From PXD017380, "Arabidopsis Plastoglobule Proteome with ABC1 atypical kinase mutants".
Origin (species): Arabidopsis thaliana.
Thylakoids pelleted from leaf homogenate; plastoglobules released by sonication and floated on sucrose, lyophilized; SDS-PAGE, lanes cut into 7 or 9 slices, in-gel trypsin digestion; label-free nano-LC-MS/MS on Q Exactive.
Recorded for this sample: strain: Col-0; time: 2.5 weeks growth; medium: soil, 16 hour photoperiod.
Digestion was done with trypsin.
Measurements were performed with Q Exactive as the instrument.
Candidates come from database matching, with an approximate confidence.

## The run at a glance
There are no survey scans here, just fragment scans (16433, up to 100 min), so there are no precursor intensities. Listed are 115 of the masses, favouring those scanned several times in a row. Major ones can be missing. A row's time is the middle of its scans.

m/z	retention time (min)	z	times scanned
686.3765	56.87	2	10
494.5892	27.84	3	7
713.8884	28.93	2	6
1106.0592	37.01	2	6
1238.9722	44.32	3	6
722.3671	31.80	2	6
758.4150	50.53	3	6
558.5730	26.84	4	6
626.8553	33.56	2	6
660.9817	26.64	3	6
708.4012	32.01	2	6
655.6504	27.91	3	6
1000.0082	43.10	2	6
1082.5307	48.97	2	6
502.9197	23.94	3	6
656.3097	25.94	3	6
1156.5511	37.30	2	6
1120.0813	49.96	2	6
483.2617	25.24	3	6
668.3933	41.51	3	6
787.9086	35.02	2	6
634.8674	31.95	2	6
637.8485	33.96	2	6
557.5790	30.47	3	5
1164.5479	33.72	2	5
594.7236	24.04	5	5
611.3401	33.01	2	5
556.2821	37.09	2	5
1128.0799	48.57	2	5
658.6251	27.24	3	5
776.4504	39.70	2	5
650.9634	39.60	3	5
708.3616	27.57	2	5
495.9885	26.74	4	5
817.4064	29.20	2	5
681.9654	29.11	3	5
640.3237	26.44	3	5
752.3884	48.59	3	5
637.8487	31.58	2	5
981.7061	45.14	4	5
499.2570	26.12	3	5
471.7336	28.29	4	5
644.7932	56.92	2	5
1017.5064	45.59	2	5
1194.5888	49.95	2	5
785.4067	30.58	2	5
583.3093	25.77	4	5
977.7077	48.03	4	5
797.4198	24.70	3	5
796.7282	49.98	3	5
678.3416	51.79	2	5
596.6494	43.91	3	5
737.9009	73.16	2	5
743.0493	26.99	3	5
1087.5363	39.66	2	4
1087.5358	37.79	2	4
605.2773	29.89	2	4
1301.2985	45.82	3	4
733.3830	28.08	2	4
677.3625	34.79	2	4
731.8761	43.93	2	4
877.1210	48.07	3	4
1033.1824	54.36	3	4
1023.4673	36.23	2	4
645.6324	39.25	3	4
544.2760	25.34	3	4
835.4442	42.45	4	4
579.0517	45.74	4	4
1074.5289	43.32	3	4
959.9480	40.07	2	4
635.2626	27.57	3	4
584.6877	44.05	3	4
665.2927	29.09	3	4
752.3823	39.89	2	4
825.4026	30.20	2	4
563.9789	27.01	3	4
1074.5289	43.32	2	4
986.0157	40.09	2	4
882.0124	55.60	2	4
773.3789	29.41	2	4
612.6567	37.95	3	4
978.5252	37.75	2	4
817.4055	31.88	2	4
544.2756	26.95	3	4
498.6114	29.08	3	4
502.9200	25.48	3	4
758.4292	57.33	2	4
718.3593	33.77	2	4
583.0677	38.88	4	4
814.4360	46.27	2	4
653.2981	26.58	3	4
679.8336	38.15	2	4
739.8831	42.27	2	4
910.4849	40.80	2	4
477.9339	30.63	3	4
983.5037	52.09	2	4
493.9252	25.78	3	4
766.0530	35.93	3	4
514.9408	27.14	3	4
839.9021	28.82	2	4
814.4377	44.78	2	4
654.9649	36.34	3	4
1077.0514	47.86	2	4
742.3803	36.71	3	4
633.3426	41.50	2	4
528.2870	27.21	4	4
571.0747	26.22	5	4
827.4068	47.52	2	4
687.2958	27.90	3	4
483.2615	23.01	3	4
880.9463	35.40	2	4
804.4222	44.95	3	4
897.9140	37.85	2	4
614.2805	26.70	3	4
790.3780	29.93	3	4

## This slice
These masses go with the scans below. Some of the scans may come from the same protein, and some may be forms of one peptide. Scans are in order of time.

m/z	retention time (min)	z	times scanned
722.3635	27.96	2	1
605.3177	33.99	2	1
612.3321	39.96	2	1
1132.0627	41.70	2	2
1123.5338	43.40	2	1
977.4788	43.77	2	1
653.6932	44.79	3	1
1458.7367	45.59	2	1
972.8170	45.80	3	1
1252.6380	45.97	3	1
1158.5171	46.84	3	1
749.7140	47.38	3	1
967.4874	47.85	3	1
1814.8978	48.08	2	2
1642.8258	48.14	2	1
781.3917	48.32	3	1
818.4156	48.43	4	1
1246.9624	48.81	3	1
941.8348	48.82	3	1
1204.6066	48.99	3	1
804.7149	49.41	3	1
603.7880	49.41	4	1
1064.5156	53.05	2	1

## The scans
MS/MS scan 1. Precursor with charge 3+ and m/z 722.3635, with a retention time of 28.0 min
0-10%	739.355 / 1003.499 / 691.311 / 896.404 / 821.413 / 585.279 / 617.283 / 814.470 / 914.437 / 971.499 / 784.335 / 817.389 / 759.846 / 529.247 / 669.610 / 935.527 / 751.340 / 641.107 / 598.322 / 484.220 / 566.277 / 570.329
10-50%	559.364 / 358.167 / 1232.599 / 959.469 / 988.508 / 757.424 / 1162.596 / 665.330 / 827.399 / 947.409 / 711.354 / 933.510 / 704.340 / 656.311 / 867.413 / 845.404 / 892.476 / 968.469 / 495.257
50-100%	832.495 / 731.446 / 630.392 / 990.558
Putative peptide: EVASKTNDSAGDGTTTASILAR (90%)
Protein: Chaperonin 60 subunit alpha 1, chloroplastic (CPN60A1, P21238)
Annotation:
| m/z | ion |
|---|---|
| 832.495 | y8+ |
| 731.446 | y7+ |
| 630.392 | y6+ |
| 990.558 | y10+ |
| 559.364 | y5+ |
| 1162.596 | y12+ |
| 827.399 | b8-H2O+ |
| 845.404 | b8+ |
| 814.470 | y8-H2O+ |
| 914.437 | b9-H2O+ |
| 817.389 | y17-NH3++ |
| 759.846 | b16-NH3++ |
| 598.322 | b6-H2O+ |

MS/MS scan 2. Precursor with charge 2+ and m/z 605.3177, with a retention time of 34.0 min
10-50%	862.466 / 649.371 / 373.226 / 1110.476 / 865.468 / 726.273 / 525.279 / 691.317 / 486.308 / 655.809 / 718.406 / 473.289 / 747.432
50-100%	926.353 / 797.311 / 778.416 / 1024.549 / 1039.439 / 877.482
Putative peptide: GQFVEYIPTR (99%)
Protein: Delta(24)-sterol reductase (DIM, Q39085)
Annotation:
| m/z | ion |
|---|---|
| 778.416 | y6+ |
| 1024.549 | y8+ |
| 877.482 | y7+ |
| 649.371 | y5+ |
| 373.226 | y3+ |
| 486.308 | y4+ |

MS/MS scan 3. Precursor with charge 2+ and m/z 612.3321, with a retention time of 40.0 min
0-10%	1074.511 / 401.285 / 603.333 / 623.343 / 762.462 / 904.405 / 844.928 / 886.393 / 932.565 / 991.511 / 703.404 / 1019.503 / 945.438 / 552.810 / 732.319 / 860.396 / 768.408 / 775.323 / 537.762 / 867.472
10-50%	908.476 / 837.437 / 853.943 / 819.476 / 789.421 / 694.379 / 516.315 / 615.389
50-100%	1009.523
Putative peptide: TLTAE(+14.02)AESFLK (90%)
Protein: ATP synthase subunit alpha, chloroplastic (atpA, P56757)
Annotation:
| m/z | ion |
|---|---|
| 1009.523 | y9+ |
| 908.476 | y8+ |
| 837.437 | y7+ |
| 694.379 | y6+ |
| 623.343 | y5+ |
| 991.511 | y9-H2O+ |

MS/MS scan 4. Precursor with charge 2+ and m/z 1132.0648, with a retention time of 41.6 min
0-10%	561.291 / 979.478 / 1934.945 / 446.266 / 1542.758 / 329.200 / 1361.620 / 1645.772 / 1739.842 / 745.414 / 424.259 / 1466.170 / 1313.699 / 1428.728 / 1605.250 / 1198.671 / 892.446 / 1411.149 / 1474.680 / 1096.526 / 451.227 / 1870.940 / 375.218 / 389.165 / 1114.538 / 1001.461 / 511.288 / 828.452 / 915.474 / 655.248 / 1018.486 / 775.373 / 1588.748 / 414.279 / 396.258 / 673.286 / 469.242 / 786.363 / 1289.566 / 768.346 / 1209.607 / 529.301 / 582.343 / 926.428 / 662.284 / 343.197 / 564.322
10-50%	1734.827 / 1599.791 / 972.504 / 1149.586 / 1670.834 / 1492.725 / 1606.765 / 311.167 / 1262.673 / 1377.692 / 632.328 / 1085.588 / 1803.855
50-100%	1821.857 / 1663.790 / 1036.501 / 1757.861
Putative peptide: AVASISAGNDDLIGSM(+15.99)IADAIDK (99%)
Protein: Chaperonin 60 subunit alpha 1, chloroplastic (CPN60A1, P21238)
Annotation:
| m/z | ion |
|---|---|
| 1821.857 | y18+ |
| 1663.790 | y16+ |
| 1036.501 | y10+ |
| 1757.861 | y18-CH4SO+ |
| 1734.827 | y17+ |
| 1599.791 | y16-CH4SO+ |
| 972.504 | y10-CH4SO+ |
| 1149.586 | y11+ |
| 1670.834 | y17-CH4SO+ |
| 1492.725 | y14+ |
| 1606.765 | y15+ |
| 1262.673 | y12+ |
| 1377.692 | y13+ |
| 632.328 | y6+ |
| 1085.588 | y11-CH4SO+ |
| 1803.855 | y18-H2O+ |
| 561.291 | y5+ |
| 979.478 | y9+ |
| 1934.945 | y19+ |
| 446.266 | y4+ |
| 1645.772 | y16-H2O+ |
| 745.414 | y7+ |
| 424.259 | b5-H2O+ |
| 1313.699 | y13-CH4SO+ |
| 1428.728 | y14-CH4SO+ |
| 1198.671 | y12-CH4SO+ |
| 892.446 | y8+ |
| 1870.940 | y19-CH4SO+ |
| 1114.538 | b12+ |
| 1001.461 | b11+ |
| 511.288 | b6-H2O+ |
| 828.452 | y8-CH4SO+ |
| 1018.486 | y10-H2O+ |
| 1588.748 | y15-H2O+ |
| 1209.607 | b13-H2O+ |
| 529.301 | b6+ |

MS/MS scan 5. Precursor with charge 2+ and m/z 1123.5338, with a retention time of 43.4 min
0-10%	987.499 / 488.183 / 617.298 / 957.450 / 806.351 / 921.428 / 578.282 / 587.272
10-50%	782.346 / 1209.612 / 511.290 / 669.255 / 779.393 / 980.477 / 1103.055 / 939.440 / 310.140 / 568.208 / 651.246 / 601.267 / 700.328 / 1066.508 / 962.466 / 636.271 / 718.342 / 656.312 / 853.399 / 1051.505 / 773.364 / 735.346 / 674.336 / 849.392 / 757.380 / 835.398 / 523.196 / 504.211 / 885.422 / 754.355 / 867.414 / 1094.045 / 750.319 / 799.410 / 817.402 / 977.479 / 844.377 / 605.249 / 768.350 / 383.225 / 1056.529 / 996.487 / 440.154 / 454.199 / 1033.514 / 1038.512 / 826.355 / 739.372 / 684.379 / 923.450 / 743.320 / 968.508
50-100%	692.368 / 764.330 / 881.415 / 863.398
Putative peptide: GAM(+15.99)EYTIVVAETADSPATLQY (99%)
Protein: ATP synthase subunit alpha, chloroplastic (atpA, P56757)
Annotation:
| m/z | ion |
|---|---|
| 692.368 | y6+ |
| 764.330 | b7-H2O+ |
| 881.415 | b8+ |
| 863.398 | b8-H2O+ |
| 782.346 | b7+ |
| 511.290 | int PATLQ |
| 669.255 | b6+ |
| 779.393 | y7+ |
| 980.477 | b9+ |
| 310.140 | y2+ |
| 568.208 | b5+ |
| 651.246 | b6-H2O+ |
| 1066.508 | y10+ |
| 962.466 | b9-H2O+ |
| 718.342 | b7-CH4SO+ |
| 1051.505 | b10+ |
| 504.211 | b5-CH4SO+ |
| 578.282 | y5-NH3+ |

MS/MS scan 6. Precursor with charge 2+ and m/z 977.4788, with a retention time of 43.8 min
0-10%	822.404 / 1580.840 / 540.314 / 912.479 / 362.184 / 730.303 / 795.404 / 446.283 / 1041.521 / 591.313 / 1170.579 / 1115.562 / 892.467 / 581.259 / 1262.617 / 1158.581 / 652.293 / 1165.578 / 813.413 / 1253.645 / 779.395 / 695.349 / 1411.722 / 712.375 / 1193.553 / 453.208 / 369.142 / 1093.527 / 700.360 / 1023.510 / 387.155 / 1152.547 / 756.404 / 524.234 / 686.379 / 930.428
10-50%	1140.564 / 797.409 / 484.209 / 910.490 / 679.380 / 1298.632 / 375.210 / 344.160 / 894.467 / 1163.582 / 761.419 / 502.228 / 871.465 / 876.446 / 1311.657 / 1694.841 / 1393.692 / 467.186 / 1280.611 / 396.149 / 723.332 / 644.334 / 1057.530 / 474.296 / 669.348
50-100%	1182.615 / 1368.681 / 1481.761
Putative peptide: QSQSAPLTVEEQIM(+15.99)TIY (99%)
Protein: ATP synthase subunit alpha, chloroplastic (atpA, P56757)
Annotation:
| m/z | ion |
|---|---|
| 484.209 | b5-H2O+ |
| 1298.632 | b12+ |
| 344.160 | b3+ |
| 894.467 | b9-H2O+ |
| 502.228 | b5+ |
| 1393.692 | b13-H2O+ |
| 1280.611 | b12-H2O+ |
| 669.348 | int PLTVEE |
| 912.479 | b9+ |
| 795.404 | b8-H2O+ |
| 1041.521 | b10+ |
| 1170.579 | b11+ |
| 581.259 | b6-H2O+ |
| 813.413 | b8+ |
| 695.349 | b7-NH3+ |
| 1411.722 | b13+ |
| 712.375 | b7+ |
| 369.142 | int EEQ-H2O |
| 1023.510 | b10-H2O+ |
| 387.155 | int EEQ |
| 1152.547 | b11-H2O+ |

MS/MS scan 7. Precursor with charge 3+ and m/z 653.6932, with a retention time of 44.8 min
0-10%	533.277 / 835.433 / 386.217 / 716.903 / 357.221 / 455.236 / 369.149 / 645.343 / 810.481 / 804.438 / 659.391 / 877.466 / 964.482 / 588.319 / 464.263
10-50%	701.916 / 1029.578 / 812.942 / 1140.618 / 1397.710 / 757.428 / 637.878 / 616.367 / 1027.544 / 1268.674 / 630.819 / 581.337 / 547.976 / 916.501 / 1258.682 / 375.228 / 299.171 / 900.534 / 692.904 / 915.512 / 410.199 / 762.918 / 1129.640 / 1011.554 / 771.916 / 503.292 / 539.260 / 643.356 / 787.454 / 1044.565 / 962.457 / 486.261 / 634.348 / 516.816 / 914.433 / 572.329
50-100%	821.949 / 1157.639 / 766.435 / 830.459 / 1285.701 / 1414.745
Putative peptide: EGIQEQLERFLLQEKV (99%)
Protein: ATP synthase subunit alpha, chloroplastic (atpA, P56757)
Annotation:
| m/z | ion |
|---|---|
| 821.949 | y13-NH3++ |
| 766.435 | y12++ |
| 830.459 | y13++ |
| 701.916 | y11++ |
| 757.428 | y12-H2O++ |
| 637.878 | y10++ |
| 616.367 | y5+ |
| 581.337 | y9++ |
| 375.228 | y3+ |
| 299.171 | int GIQ |
| 692.904 | y11-H2O++ |
| 915.512 | y15++ |
| 410.199 | b4-H2O+ |
| 503.292 | y4+ |
| 486.261 | y4-NH3+ |
| 516.816 | y8++ |
| 572.329 | y9-H2O++ |
| 533.277 | b9-H2O++ |

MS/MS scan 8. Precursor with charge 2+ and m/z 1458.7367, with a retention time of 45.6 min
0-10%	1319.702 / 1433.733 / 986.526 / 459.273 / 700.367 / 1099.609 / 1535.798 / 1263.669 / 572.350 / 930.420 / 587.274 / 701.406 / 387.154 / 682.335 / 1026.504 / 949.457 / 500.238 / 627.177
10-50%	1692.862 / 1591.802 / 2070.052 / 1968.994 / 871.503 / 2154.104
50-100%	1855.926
Putative peptide: TVEEQIM(+15.99)TIYTGTNGYLDGLEIGQVR (90%)
Protein: ATP synthase subunit alpha, chloroplastic (atpA, P56757)
Annotation:
| m/z | ion |
|---|---|
| 1855.926 | y17+ |
| 1692.862 | y16+ |
| 1591.802 | y15+ |
| 2070.052 | y19+ |
| 1968.994 | y18+ |
| 871.503 | y8+ |
| 1319.702 | y12+ |
| 1433.733 | y13+ |
| 986.526 | y9+ |
| 459.273 | y4+ |
| 1099.609 | y10+ |
| 572.350 | y5+ |
| 930.420 | b8-H2O+ |
| 587.274 | b5+ |
| 701.406 | y6+ |
| 387.154 | int EEQ |
| 682.335 | b6-H2O+ |
| 1026.504 | y19-H2O++ |
| 500.238 | int EEQI |

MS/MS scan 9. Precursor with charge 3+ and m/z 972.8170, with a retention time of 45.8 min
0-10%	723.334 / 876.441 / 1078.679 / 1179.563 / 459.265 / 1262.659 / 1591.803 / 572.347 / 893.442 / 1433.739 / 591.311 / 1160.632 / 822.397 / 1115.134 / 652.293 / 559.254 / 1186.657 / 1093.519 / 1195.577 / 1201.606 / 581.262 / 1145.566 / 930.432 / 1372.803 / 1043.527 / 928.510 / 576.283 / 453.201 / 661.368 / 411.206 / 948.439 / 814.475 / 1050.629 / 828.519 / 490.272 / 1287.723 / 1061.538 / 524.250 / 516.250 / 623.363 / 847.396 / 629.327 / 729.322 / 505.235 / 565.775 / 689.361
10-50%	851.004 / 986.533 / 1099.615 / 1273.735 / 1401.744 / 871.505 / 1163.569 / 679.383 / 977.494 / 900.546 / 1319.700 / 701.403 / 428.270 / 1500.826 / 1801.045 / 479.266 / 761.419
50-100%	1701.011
Same neutral mass as scan 8, in a different charge state and at about the same time. Shared peaks include that scan's y5+, y6+, y8+, y9+, y10+, y12+, y13+ and y15+.
Putative peptide: TVEEQIM(+15.99)TIYTGTNGYLDGLEIGQVR (99%)
Protein: ATP synthase subunit alpha, chloroplastic (atpA, P56757)
Annotation:
| m/z | ion |
|---|---|
| 986.533 | y9+ |
| 1099.615 | y10+ |
| 871.505 | y8+ |
| 1319.700 | y12+ |
| 701.403 | y6+ |
| 459.265 | y4+ |
| 1262.659 | y11+ |
| 1591.803 | y15+ |
| 572.347 | y5+ |
| 1433.739 | y13+ |
| 930.432 | b8-H2O+ |
| 1043.527 | b9-H2O+ |
| 948.439 | b8+ |
| 814.475 | y7+ |
| 1061.538 | b9+ |
| 847.396 | b7+ |

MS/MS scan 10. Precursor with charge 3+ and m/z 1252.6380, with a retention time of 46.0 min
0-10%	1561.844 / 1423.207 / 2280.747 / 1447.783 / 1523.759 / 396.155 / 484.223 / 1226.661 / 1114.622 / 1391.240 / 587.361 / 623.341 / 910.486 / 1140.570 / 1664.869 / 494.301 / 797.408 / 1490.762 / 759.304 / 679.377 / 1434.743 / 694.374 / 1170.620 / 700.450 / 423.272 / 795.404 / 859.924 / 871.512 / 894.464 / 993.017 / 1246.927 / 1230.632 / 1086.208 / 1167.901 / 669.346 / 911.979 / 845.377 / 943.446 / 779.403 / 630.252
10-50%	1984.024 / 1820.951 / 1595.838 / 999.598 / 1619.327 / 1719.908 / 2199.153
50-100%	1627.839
Putative peptide: QSQSAPLTVEEQIM(+15.99)TIYTGTNGYLDGLEIGQVRK (90%)
Protein: ATP synthase subunit alpha, chloroplastic (atpA, P56757)
Annotation:
| m/z | ion |
|---|---|
| 1627.839 | y29++ |
| 1984.024 | y18+ |
| 1820.951 | y17+ |
| 1595.838 | y29-CH4SO++ |
| 999.598 | y9+ |
| 1619.327 | y29-NH3++ |
| 1719.908 | y16+ |
| 1561.844 | y14+ |
| 1447.783 | y13+ |
| 484.223 | b5-H2O+ |
| 1114.622 | y10+ |
| 587.361 | y5+ |
| 700.450 | y6+ |
| 795.404 | b8-H2O+ |
| 894.464 | b9-H2O+ |
| 669.346 | int PLTVEE |

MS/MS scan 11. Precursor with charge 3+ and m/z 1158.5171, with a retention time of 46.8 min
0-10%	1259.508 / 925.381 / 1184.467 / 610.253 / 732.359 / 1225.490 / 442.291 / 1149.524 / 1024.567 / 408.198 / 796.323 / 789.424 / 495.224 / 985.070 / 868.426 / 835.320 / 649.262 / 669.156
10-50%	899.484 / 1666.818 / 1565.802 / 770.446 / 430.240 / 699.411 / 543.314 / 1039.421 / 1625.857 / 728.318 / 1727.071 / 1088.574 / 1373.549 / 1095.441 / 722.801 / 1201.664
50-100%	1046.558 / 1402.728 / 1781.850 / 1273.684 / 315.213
Putative peptide: IM(+15.99)FSDWENGYNAM(+15.99)TDTYENLFEAGVIDPAK (99%)
Protein: Chaperonin 60 subunit alpha 1, chloroplastic (CPN60A1, P21238)
Annotation:
| m/z | ion |
|---|---|
| 1046.558 | y10+ |
| 1402.728 | y13+ |
| 1781.850 | y16+ |
| 1273.684 | y12+ |
| 899.484 | y9+ |
| 1666.818 | y15+ |
| 1565.802 | y14+ |
| 770.446 | y8+ |
| 699.411 | y7+ |
| 543.314 | y5+ |
| 1039.421 | b8+ |
| 1373.549 | b11+ |
| 1259.508 | b10+ |
| 925.381 | b7+ |
| 610.253 | b5+ |
| 408.198 | b3+ |
| 796.323 | b6+ |
| 495.224 | b4+ |

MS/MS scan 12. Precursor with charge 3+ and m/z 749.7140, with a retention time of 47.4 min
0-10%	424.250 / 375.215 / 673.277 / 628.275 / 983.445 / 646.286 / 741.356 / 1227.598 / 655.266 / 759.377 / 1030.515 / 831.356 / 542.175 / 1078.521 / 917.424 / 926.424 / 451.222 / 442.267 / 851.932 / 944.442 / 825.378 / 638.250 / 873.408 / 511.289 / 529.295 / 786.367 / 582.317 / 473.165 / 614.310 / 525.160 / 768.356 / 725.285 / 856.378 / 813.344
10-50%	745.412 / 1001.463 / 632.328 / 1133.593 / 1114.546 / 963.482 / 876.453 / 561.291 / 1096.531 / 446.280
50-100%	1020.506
Relative to scan 4, this peptide measures about 15.99 Da lighter. Recurring here: that scan's b6+, b11+, b12+, y5+, y6+ and y7+. Moved by the same mass: scan 4's y8+ to 876.453, y9+ to 963.482, y10+ to 1020.506, y11+ to 1133.593.
Putative peptide: AVASISAGNDDLIGSMIADAIDK (90%)
Protein: Chaperonin 60 subunit alpha 1, chloroplastic (CPN60A1, P21238)
Annotation:
| m/z | ion |
|---|---|
| 1020.506 | y10+ |
| 745.412 | y7+ |
| 1001.463 | b11+ |
| 632.328 | y6+ |
| 1133.593 | y11+ |
| 1114.546 | b12+ |
| 963.482 | y9+ |
| 876.453 | y8+ |
| 561.291 | y5+ |
| 1096.531 | b12-H2O+ |
| 983.445 | b11-H2O+ |
| 442.267 | b5+ |
| 511.289 | b6-H2O+ |
| 529.295 | b6+ |

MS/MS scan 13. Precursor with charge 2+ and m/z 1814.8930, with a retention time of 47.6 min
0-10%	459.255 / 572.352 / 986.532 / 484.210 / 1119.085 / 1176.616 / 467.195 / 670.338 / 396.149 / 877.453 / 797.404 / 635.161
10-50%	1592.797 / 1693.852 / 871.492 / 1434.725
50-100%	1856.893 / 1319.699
Relative to scan 10, the neutral mass is about 127.12 Da lighter. Shifted by that mass: scan 10's y14+ to 1434.725 (y13+ here), y16+ to 1592.797 (y15+ here), y17+ to 1693.852 (y16+ here), y18+ to 1856.893 (y17+ here).
Putative peptide: QSQSAPLTVEEQIM(+15.99)TIYTGTN(+0.98)GYLDGLEIGQVR (80%); alternatively QSQSAP(+15.99)LTVEEQIMTIYTGTN(+0.98)GYLDGLEIGQVR (10%)
These differ only in where the modification sits.
Protein: ATP synthase subunit alpha, chloroplastic (atpA, P56757)
Annotation for the first candidate:
| m/z | ion |
|---|---|
| 1856.893 | y17+ |
| 1319.699 | y12+ |
| 1592.797 | y15+ |
| 1693.852 | y16+ |
| 871.492 | y8+ |
| 1434.725 | y13+ |
| 572.352 | y5+ |
| 986.532 | y9+ |
| 484.210 | b5-H2O+ |

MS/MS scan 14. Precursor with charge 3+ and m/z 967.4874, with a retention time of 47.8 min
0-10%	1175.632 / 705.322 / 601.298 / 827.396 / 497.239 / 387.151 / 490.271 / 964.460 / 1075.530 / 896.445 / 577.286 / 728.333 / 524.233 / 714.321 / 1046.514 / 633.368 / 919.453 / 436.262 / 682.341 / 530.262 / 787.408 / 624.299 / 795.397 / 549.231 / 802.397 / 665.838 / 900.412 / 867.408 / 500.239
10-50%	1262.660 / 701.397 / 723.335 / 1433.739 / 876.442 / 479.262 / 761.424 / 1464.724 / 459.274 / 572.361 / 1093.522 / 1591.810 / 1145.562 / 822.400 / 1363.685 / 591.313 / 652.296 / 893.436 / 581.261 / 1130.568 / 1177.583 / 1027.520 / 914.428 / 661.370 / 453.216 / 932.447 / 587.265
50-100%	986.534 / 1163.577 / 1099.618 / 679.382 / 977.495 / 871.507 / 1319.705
Relative to scan 9, the neutral mass is about 15.99 Da lighter. Recurring here: scan 9's y6+, y8+, y9+, y10+, y11+, y12+, y13+ and y15+. Moved by the same mass: that scan's b8+ to 932.447.
Putative peptide: TVEEQIMTIYTGTNGYLDGLEIGQVR (90%)
Protein: ATP synthase subunit alpha, chloroplastic (atpA, P56757)
Annotation:
| m/z | ion |
|---|---|
| 986.534 | y9+ |
| 1099.618 | y10+ |
| 871.507 | y8+ |
| 1319.705 | y12+ |
| 1262.660 | y11+ |
| 701.397 | y6+ |
| 1433.739 | y13+ |
| 459.274 | y4+ |
| 572.361 | y5+ |
| 1591.810 | y15+ |
| 1027.520 | b9-H2O+ |
| 914.428 | b8-H2O+ |
| 932.447 | b8+ |
| 587.265 | b5+ |
| 387.151 | int EEQ |
| 919.453 | y17-H2O++ |
| 436.262 | y8++ |
| 682.341 | b6-H2O+ |
| 787.408 | y15-H2O++ |
| 500.239 | int EEQI |

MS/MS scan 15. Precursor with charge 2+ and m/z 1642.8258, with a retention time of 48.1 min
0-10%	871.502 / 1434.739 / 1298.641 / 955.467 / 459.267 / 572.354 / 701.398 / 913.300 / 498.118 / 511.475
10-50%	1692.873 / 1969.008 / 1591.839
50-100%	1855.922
Against scan 8, the neutral mass is about 368.18 Da heavier. The peaks in common include scan 8's y4+, y5+, y6+, y8+, y16+, y17+ and y18+. Moved by the same mass: that scan's b5+ to 955.467 (b9+ here).
Putative peptide: SAPLTVEEQIM(+15.99)TIYTGTNGYLDGLEIGQVR (85%)
Protein: ATP synthase subunit alpha, chloroplastic (atpA, P56757)
Annotation:
| m/z | ion |
|---|---|
| 1855.922 | y17+ |
| 1692.873 | y16+ |
| 1969.008 | y18+ |
| 871.502 | y8+ |
| 1298.641 | b12-H2O+ |
| 955.467 | b9+ |
| 459.267 | y4+ |
| 572.354 | y5+ |
| 701.398 | y6+ |

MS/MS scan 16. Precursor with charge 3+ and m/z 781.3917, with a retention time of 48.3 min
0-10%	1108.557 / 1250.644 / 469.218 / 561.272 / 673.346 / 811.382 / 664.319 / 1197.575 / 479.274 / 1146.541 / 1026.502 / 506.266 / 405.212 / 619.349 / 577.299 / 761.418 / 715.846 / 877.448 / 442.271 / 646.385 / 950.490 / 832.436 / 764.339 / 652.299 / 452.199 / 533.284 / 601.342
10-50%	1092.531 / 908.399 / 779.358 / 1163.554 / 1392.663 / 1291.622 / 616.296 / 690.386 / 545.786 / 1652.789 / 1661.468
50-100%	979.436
Putative peptide: TLQYLAPYTGAALAEYFMYR (99%)
Protein: ATP synthase subunit alpha, chloroplastic (atpA, P56757)
Annotation:
| m/z | ion |
|---|---|
| 979.436 | y7+ |
| 1092.531 | y8+ |
| 908.399 | y6+ |
| 779.358 | y5+ |
| 1163.554 | y9+ |
| 1392.663 | y12+ |
| 1291.622 | y11+ |
| 616.296 | y4+ |
| 690.386 | b6+ |
| 1652.789 | y14+ |
| 1108.557 | b10+ |
| 1250.644 | b12+ |
| 469.218 | y3+ |
| 561.272 | int PYTGAA |
| 673.346 | b6-NH3+ |
| 1146.541 | y9-NH3+ |
| 506.266 | b4+ |
| 405.212 | int LQY |
| 619.349 | b5+ |
| 950.490 | b8+ |
| 452.199 | y3-NH3+ |
| 601.342 | b5-H2O+ |

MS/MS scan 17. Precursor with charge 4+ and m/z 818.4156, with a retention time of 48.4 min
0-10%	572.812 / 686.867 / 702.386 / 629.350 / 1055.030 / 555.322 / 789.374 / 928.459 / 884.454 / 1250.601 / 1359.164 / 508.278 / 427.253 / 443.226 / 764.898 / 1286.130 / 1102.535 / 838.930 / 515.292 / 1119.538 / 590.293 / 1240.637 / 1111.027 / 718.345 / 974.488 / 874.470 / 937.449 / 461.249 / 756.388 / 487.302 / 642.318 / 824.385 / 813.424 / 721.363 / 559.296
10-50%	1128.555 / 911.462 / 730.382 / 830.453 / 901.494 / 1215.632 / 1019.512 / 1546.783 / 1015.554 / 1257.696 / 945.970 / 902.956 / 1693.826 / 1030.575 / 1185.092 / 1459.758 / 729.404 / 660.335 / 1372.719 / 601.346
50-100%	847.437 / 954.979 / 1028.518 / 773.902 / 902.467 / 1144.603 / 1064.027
Putative peptide: LELAQFAELEAFSQFSSDLDKATQNQLAR (99%)
Protein: ATP synthase subunit alpha, chloroplastic (atpA, P56757)
Annotation:
| m/z | ion |
|---|---|
| 847.437 | y15++ |
| 954.979 | y17++ |
| 1028.518 | y18++ |
| 773.902 | y14++ |
| 902.467 | b8+ |
| 1144.603 | b10+ |
| 1064.027 | y19++ |
| 1128.555 | y20++ |
| 911.462 | y16++ |
| 730.382 | y13++ |
| 830.453 | y7+ |
| 901.494 | y8+ |
| 1215.632 | b11+ |
| 1019.512 | y18-H2O++ |
| 1546.783 | y14+ |
| 1015.554 | b9+ |
| 1257.696 | y11+ |
| 945.970 | y17-H2O++ |
| 902.956 | y16-NH3++ |
| 1185.092 | y21++ |
| 1459.758 | y13+ |
| 729.404 | y6+ |
| 1372.719 | y12+ |
| 601.346 | y5+ |
| 572.812 | y10++ |
| 686.867 | y12++ |
| 702.386 | b6+ |
| 629.350 | y11++ |
| 1055.030 | y19-H2O++ |
| 555.322 | b5+ |
| 884.454 | b8-H2O+ |
| 427.253 | b4+ |
| 764.898 | y14-H2O++ |
| 838.930 | y15-NH3++ |
| 515.292 | y9++ |
| 1119.538 | y20-H2O++ |
| 874.470 | a8+ |
| 756.388 | b7-NH3+ |
| 487.302 | y4+ |
| 813.424 | y7-NH3+ |

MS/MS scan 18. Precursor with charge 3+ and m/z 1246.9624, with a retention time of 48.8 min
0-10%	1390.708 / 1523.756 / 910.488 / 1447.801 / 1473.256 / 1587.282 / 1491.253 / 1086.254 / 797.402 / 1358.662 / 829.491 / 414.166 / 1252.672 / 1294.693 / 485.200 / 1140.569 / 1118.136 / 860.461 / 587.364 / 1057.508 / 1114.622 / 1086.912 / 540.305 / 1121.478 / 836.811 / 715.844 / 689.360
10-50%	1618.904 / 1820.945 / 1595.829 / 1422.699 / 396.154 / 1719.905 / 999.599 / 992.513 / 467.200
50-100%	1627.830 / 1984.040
Against scan 10, the neutral mass is about 17.03 Da lighter. The peaks in common include scan 10's y5+, y9+, y10+, y13+, y16+, y17+, y18+ and y29++.
Putative peptide: (-17.03)-QSQSAPLTVEEQIM(+15.99)TIYTGTNGYLDGLEIGQVRK (90%)
Protein: ATP synthase subunit alpha, chloroplastic (atpA, P56757)
Annotation:
| m/z | ion |
|---|---|
| 1627.830 | y29++ |
| 1984.040 | y18+ |
| 1820.945 | y17+ |
| 1595.829 | y29-CH4SO++ |
| 1422.699 | y25++ |
| 396.154 | b4-H2O+ |
| 1719.905 | y16+ |
| 999.599 | y9+ |
| 992.513 | y18++ |
| 1390.708 | y25-CH4SO++ |
| 1447.801 | y13+ |
| 829.491 | y7+ |
| 414.166 | b4+ |
| 485.200 | b5+ |
| 860.461 | y16++ |
| 587.364 | y5+ |
| 1114.622 | y10+ |
| 540.305 | int PLTVE |

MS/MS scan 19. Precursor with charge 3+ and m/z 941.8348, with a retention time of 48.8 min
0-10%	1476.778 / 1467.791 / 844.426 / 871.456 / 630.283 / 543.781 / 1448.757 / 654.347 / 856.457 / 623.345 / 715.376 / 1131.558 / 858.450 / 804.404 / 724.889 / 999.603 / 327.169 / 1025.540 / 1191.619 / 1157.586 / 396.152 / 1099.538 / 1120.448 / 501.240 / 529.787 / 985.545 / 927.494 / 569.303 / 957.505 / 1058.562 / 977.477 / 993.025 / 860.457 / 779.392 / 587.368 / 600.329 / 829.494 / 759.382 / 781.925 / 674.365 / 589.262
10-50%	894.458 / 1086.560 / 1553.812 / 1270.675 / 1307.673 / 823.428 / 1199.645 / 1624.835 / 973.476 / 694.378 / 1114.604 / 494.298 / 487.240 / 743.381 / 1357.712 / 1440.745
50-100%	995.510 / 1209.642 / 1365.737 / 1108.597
Putative peptide: TNKPQFQEIIASTK(+27.99)TLTAEAESFLK (90%)
Protein: ATP synthase subunit alpha, chloroplastic (atpA, P56757)
Annotation:
| m/z | ion |
|---|---|
| 995.510 | y9+ |
| 1209.642 | y11+ |
| 1365.737 | y12+ |
| 1108.597 | y10+ |
| 894.458 | y8+ |
| 1086.560 | b9+ |
| 1553.812 | y14+ |
| 1270.675 | b11+ |
| 823.428 | y7+ |
| 1199.645 | b10+ |
| 1624.835 | y15+ |
| 973.476 | b8+ |
| 694.378 | y6+ |
| 494.298 | y4+ |
| 487.240 | b8++ |
| 1357.712 | b12+ |
| 1440.745 | b13-H2O+ |
| 844.426 | b7+ |
| 543.781 | b9++ |
| 1448.757 | y13-H2O+ |
| 623.345 | y5+ |
| 858.450 | b15++ |
| 804.404 | y15-NH3++ |
| 724.889 | y13-H2O++ |
| 327.169 | b3-NH3+ |
| 1191.619 | y11-H2O+ |
| 569.303 | b5+ |
| 1058.562 | a9+ |
| 977.477 | y9-H2O+ |
| 860.457 | y16-H2O++ |
| 600.329 | b10++ |
| 674.365 | y12-H2O++ |

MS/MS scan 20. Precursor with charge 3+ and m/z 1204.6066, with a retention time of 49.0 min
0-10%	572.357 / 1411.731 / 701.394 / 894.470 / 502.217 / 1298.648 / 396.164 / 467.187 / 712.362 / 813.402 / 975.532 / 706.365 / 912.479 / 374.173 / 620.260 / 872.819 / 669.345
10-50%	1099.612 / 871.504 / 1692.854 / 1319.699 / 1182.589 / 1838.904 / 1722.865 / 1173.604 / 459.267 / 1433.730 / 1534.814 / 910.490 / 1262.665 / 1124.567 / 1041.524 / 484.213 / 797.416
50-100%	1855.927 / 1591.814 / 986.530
Compared with scan 14, this peptide measures about 711.36 Da heavier. The peaks in common include that scan's y6+, y8+, y9+, y10+, y11+, y12+, y13+ and y15+.
Putative peptide: QSQSAPLTVEEQIMTIYTGTNGYLDGLEIGQVR (99%)
Protein: ATP synthase subunit alpha, chloroplastic (atpA, P56757)
Annotation:
| m/z | ion |
|---|---|
| 1855.927 | y17+ |
| 1591.814 | y15+ |
| 986.530 | y9+ |
| 1099.612 | y10+ |
| 871.504 | y8+ |
| 1692.854 | y16+ |
| 1319.699 | y12+ |
| 1838.904 | y17-NH3+ |
| 459.267 | y4+ |
| 1433.730 | y13+ |
| 1534.814 | y14+ |
| 1262.665 | y11+ |
| 1041.524 | b10+ |
| 484.213 | b5-H2O+ |
| 572.357 | y5+ |
| 1411.731 | b13+ |
| 701.394 | y6+ |
| 894.470 | b9-H2O+ |
| 712.362 | b7+ |
| 813.402 | b8+ |
| 912.479 | b9+ |
| 669.345 | int PLTVEE |

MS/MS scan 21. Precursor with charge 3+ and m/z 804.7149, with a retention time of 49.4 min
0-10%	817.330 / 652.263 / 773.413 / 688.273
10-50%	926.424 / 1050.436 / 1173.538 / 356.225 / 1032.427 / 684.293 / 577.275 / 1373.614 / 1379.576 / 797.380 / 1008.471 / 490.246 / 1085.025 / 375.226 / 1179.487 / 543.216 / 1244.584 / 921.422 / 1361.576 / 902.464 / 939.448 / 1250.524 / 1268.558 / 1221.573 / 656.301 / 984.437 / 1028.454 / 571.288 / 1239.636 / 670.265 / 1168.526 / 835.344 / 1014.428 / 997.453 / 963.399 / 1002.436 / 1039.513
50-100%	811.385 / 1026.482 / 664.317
Putative peptide: LELAQFAELEAFSQFSSDLDK + an aluminium ion in place of three protons (+23.958 Da) (site open) (90%)
Protein: ATP synthase subunit alpha, chloroplastic (atpA, P56757)
Annotation:
| m/z | ion |
|---|---|
| 811.385 | y7+ |
| 1026.482 | y9+ |
| 664.317 | y6+ |
| 926.424 | b8+ |
| 1173.538 | y10+ |
| 356.225 | b3+ |
| 577.275 | y5+ |
| 1373.614 | y12+ |
| 1008.471 | y9-H2O+ |
| 490.246 | y4+ |
| 375.226 | y3+ |
| 1244.584 | y11+ |
| 921.422 | y8-H2O+ |
| 939.448 | y8+ |
| 1221.573 | b11-H2O+ |
| 984.437 | y17-H2O++ |
| 1168.526 | b10+ |
| 1039.513 | b9+ |
| 773.413 | b7+ |

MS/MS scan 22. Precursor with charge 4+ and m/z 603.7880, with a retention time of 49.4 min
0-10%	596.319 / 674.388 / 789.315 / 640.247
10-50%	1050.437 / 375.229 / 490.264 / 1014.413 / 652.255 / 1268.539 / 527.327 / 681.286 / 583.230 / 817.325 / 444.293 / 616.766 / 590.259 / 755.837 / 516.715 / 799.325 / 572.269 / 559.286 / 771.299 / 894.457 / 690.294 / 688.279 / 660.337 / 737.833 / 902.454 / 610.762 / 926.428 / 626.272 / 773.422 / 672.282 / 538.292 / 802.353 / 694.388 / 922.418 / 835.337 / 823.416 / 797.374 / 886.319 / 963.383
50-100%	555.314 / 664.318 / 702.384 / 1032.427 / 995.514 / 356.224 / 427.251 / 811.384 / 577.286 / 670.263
Same neutral mass as scan 21, in a different charge state and at about the same time. A modification may sit on another residue here, which would move the fragments between the two sites. Recurring here: that scan's b3+, b7+ and y3+.
Putative peptide: LELAQFAELEAFSQFSSDLDK and an aluminium ion in place of three protons (+23.958 Da), position not fixed by the fragments (90%)
Protein: ATP synthase subunit alpha, chloroplastic (atpA, P56757)
Annotation:
| m/z | ion |
|---|---|
| 555.314 | b5+ |
| 702.384 | b6+ |
| 1032.427 | y9-H2O+ |
| 356.224 | b3+ |
| 427.251 | b4+ |
| 670.263 | y6-H2O+ |
| 1050.437 | y9+ |
| 375.229 | y3+ |
| 1268.539 | y11+ |
| 583.230 | y5-H2O+ |
| 817.325 | y7-H2O+ |
| 590.259 | y10-H2O++ |
| 755.837 | y13++ |
| 516.715 | y9-H2O++ |
| 690.294 | y12-H2O++ |
| 688.279 | y6+ |
| 902.454 | b8+ |
| 773.422 | b7+ |
| 538.292 | b5-NH3+ |
| 835.337 | y7+ |
| 963.383 | y8+ |
| 674.388 | a6+ |

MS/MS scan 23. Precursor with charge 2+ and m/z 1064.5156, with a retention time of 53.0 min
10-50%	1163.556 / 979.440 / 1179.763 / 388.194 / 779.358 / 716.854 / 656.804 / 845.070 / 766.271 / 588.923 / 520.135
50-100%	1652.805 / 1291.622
Relative to scan 16, the neutral mass is about 214.14 Da lighter. Shared peaks include scan 16's y5+, y7+, y9+, y11+ and y14+.
Putative peptide: QYLAPYTGAALAEYFMYR (90%)
Protein: ATP synthase subunit alpha, chloroplastic (atpA, P56757)
Annotation:
| m/z | ion |
|---|---|
| 1652.805 | y14+ |
| 1291.622 | y11+ |
| 1163.556 | y9+ |
| 979.440 | y7+ |
| 388.194 | b3-NH3+ |
| 779.358 | y5+ |

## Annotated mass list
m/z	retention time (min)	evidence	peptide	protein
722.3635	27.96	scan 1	EVASKTNDSAGDGTTTASILAR	CPN60A1
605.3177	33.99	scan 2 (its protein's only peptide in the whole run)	GQFVEYIPTR	DIM (rests on one peptide)
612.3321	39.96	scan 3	TLTAE(+14.02)AESFLK	atpA
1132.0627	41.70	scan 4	AVASISAGNDDLIGSM(+15.99)IADAIDK	CPN60A1
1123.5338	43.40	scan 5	GAM(+15.99)EYTIVVAETADSPATLQY	atpA
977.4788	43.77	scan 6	QSQSAPLTVEEQIM(+15.99)TIY	atpA
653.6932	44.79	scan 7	EGIQEQLERFLLQEKV	atpA
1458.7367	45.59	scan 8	TVEEQIM(+15.99)TIYTGTNGYLDGLEIGQVR	atpA
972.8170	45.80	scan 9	TVEEQIM(+15.99)TIYTGTNGYLDGLEIGQVR	atpA
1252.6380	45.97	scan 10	QSQSAPLTVEEQIM(+15.99)TIYTGTNGYLDGLEIGQVRK	atpA
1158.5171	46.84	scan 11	IM(+15.99)FSDWENGYNAM(+15.99)TDTYENLFEAGVIDPAK	CPN60A1
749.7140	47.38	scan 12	AVASISAGNDDLIGSMIADAIDK	CPN60A1
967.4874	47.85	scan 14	TVEEQIMTIYTGTNGYLDGLEIGQVR	atpA
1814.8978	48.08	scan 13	QSQSAPLTVEEQIM(+15.99)TIYTGTN(+0.98)GYLDGLEIGQVR (site uncertain)	atpA
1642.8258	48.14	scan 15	SAPLTVEEQIM(+15.99)TIYTGTNGYLDGLEIGQVR	atpA
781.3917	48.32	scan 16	TLQYLAPYTGAALAEYFMYR	atpA
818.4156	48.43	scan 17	LELAQFAELEAFSQFSSDLDKATQNQLAR	atpA
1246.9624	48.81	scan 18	(-17.03)-QSQSAPLTVEEQIM(+15.99)TIYTGTNGYLDGLEIGQVRK	atpA
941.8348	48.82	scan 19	TNKPQFQEIIASTK(+27.99)TLTAEAESFLK	atpA
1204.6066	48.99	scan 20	QSQSAPLTVEEQIMTIYTGTNGYLDGLEIGQVR	atpA
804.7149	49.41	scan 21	LELAQFAELEAFSQFSSDLDK with an aluminium ion in place of three protons (+23.958 Da); the site is not settled	atpA
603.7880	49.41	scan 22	LELAQFAELEAFSQFSSDLDK with an aluminium ion in place of three protons (+23.958 Da) (unlocalised)	atpA
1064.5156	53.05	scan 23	QYLAPYTGAALAEYFMYR	atpA

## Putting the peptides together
- Scans 1, 4, 11 and 12: 3 peptides of Chaperonin 60 subunit alpha 1, chloroplastic (CPN60A1, P21238). These scans cover residues 120-141, 190-212 and 515-544 of its 586 residues.
- Scans 3, 5, 6, 7, 8, 9, 10, 13, 14, 15, 16, 17, 18, 19, 20, 21, 22 and 23: 13 peptides of ATP synthase subunit alpha, chloroplastic (atpA, P56757). These scans cover residues 217-253, 385-413, 423-456 and 467-507 of its 507 residues.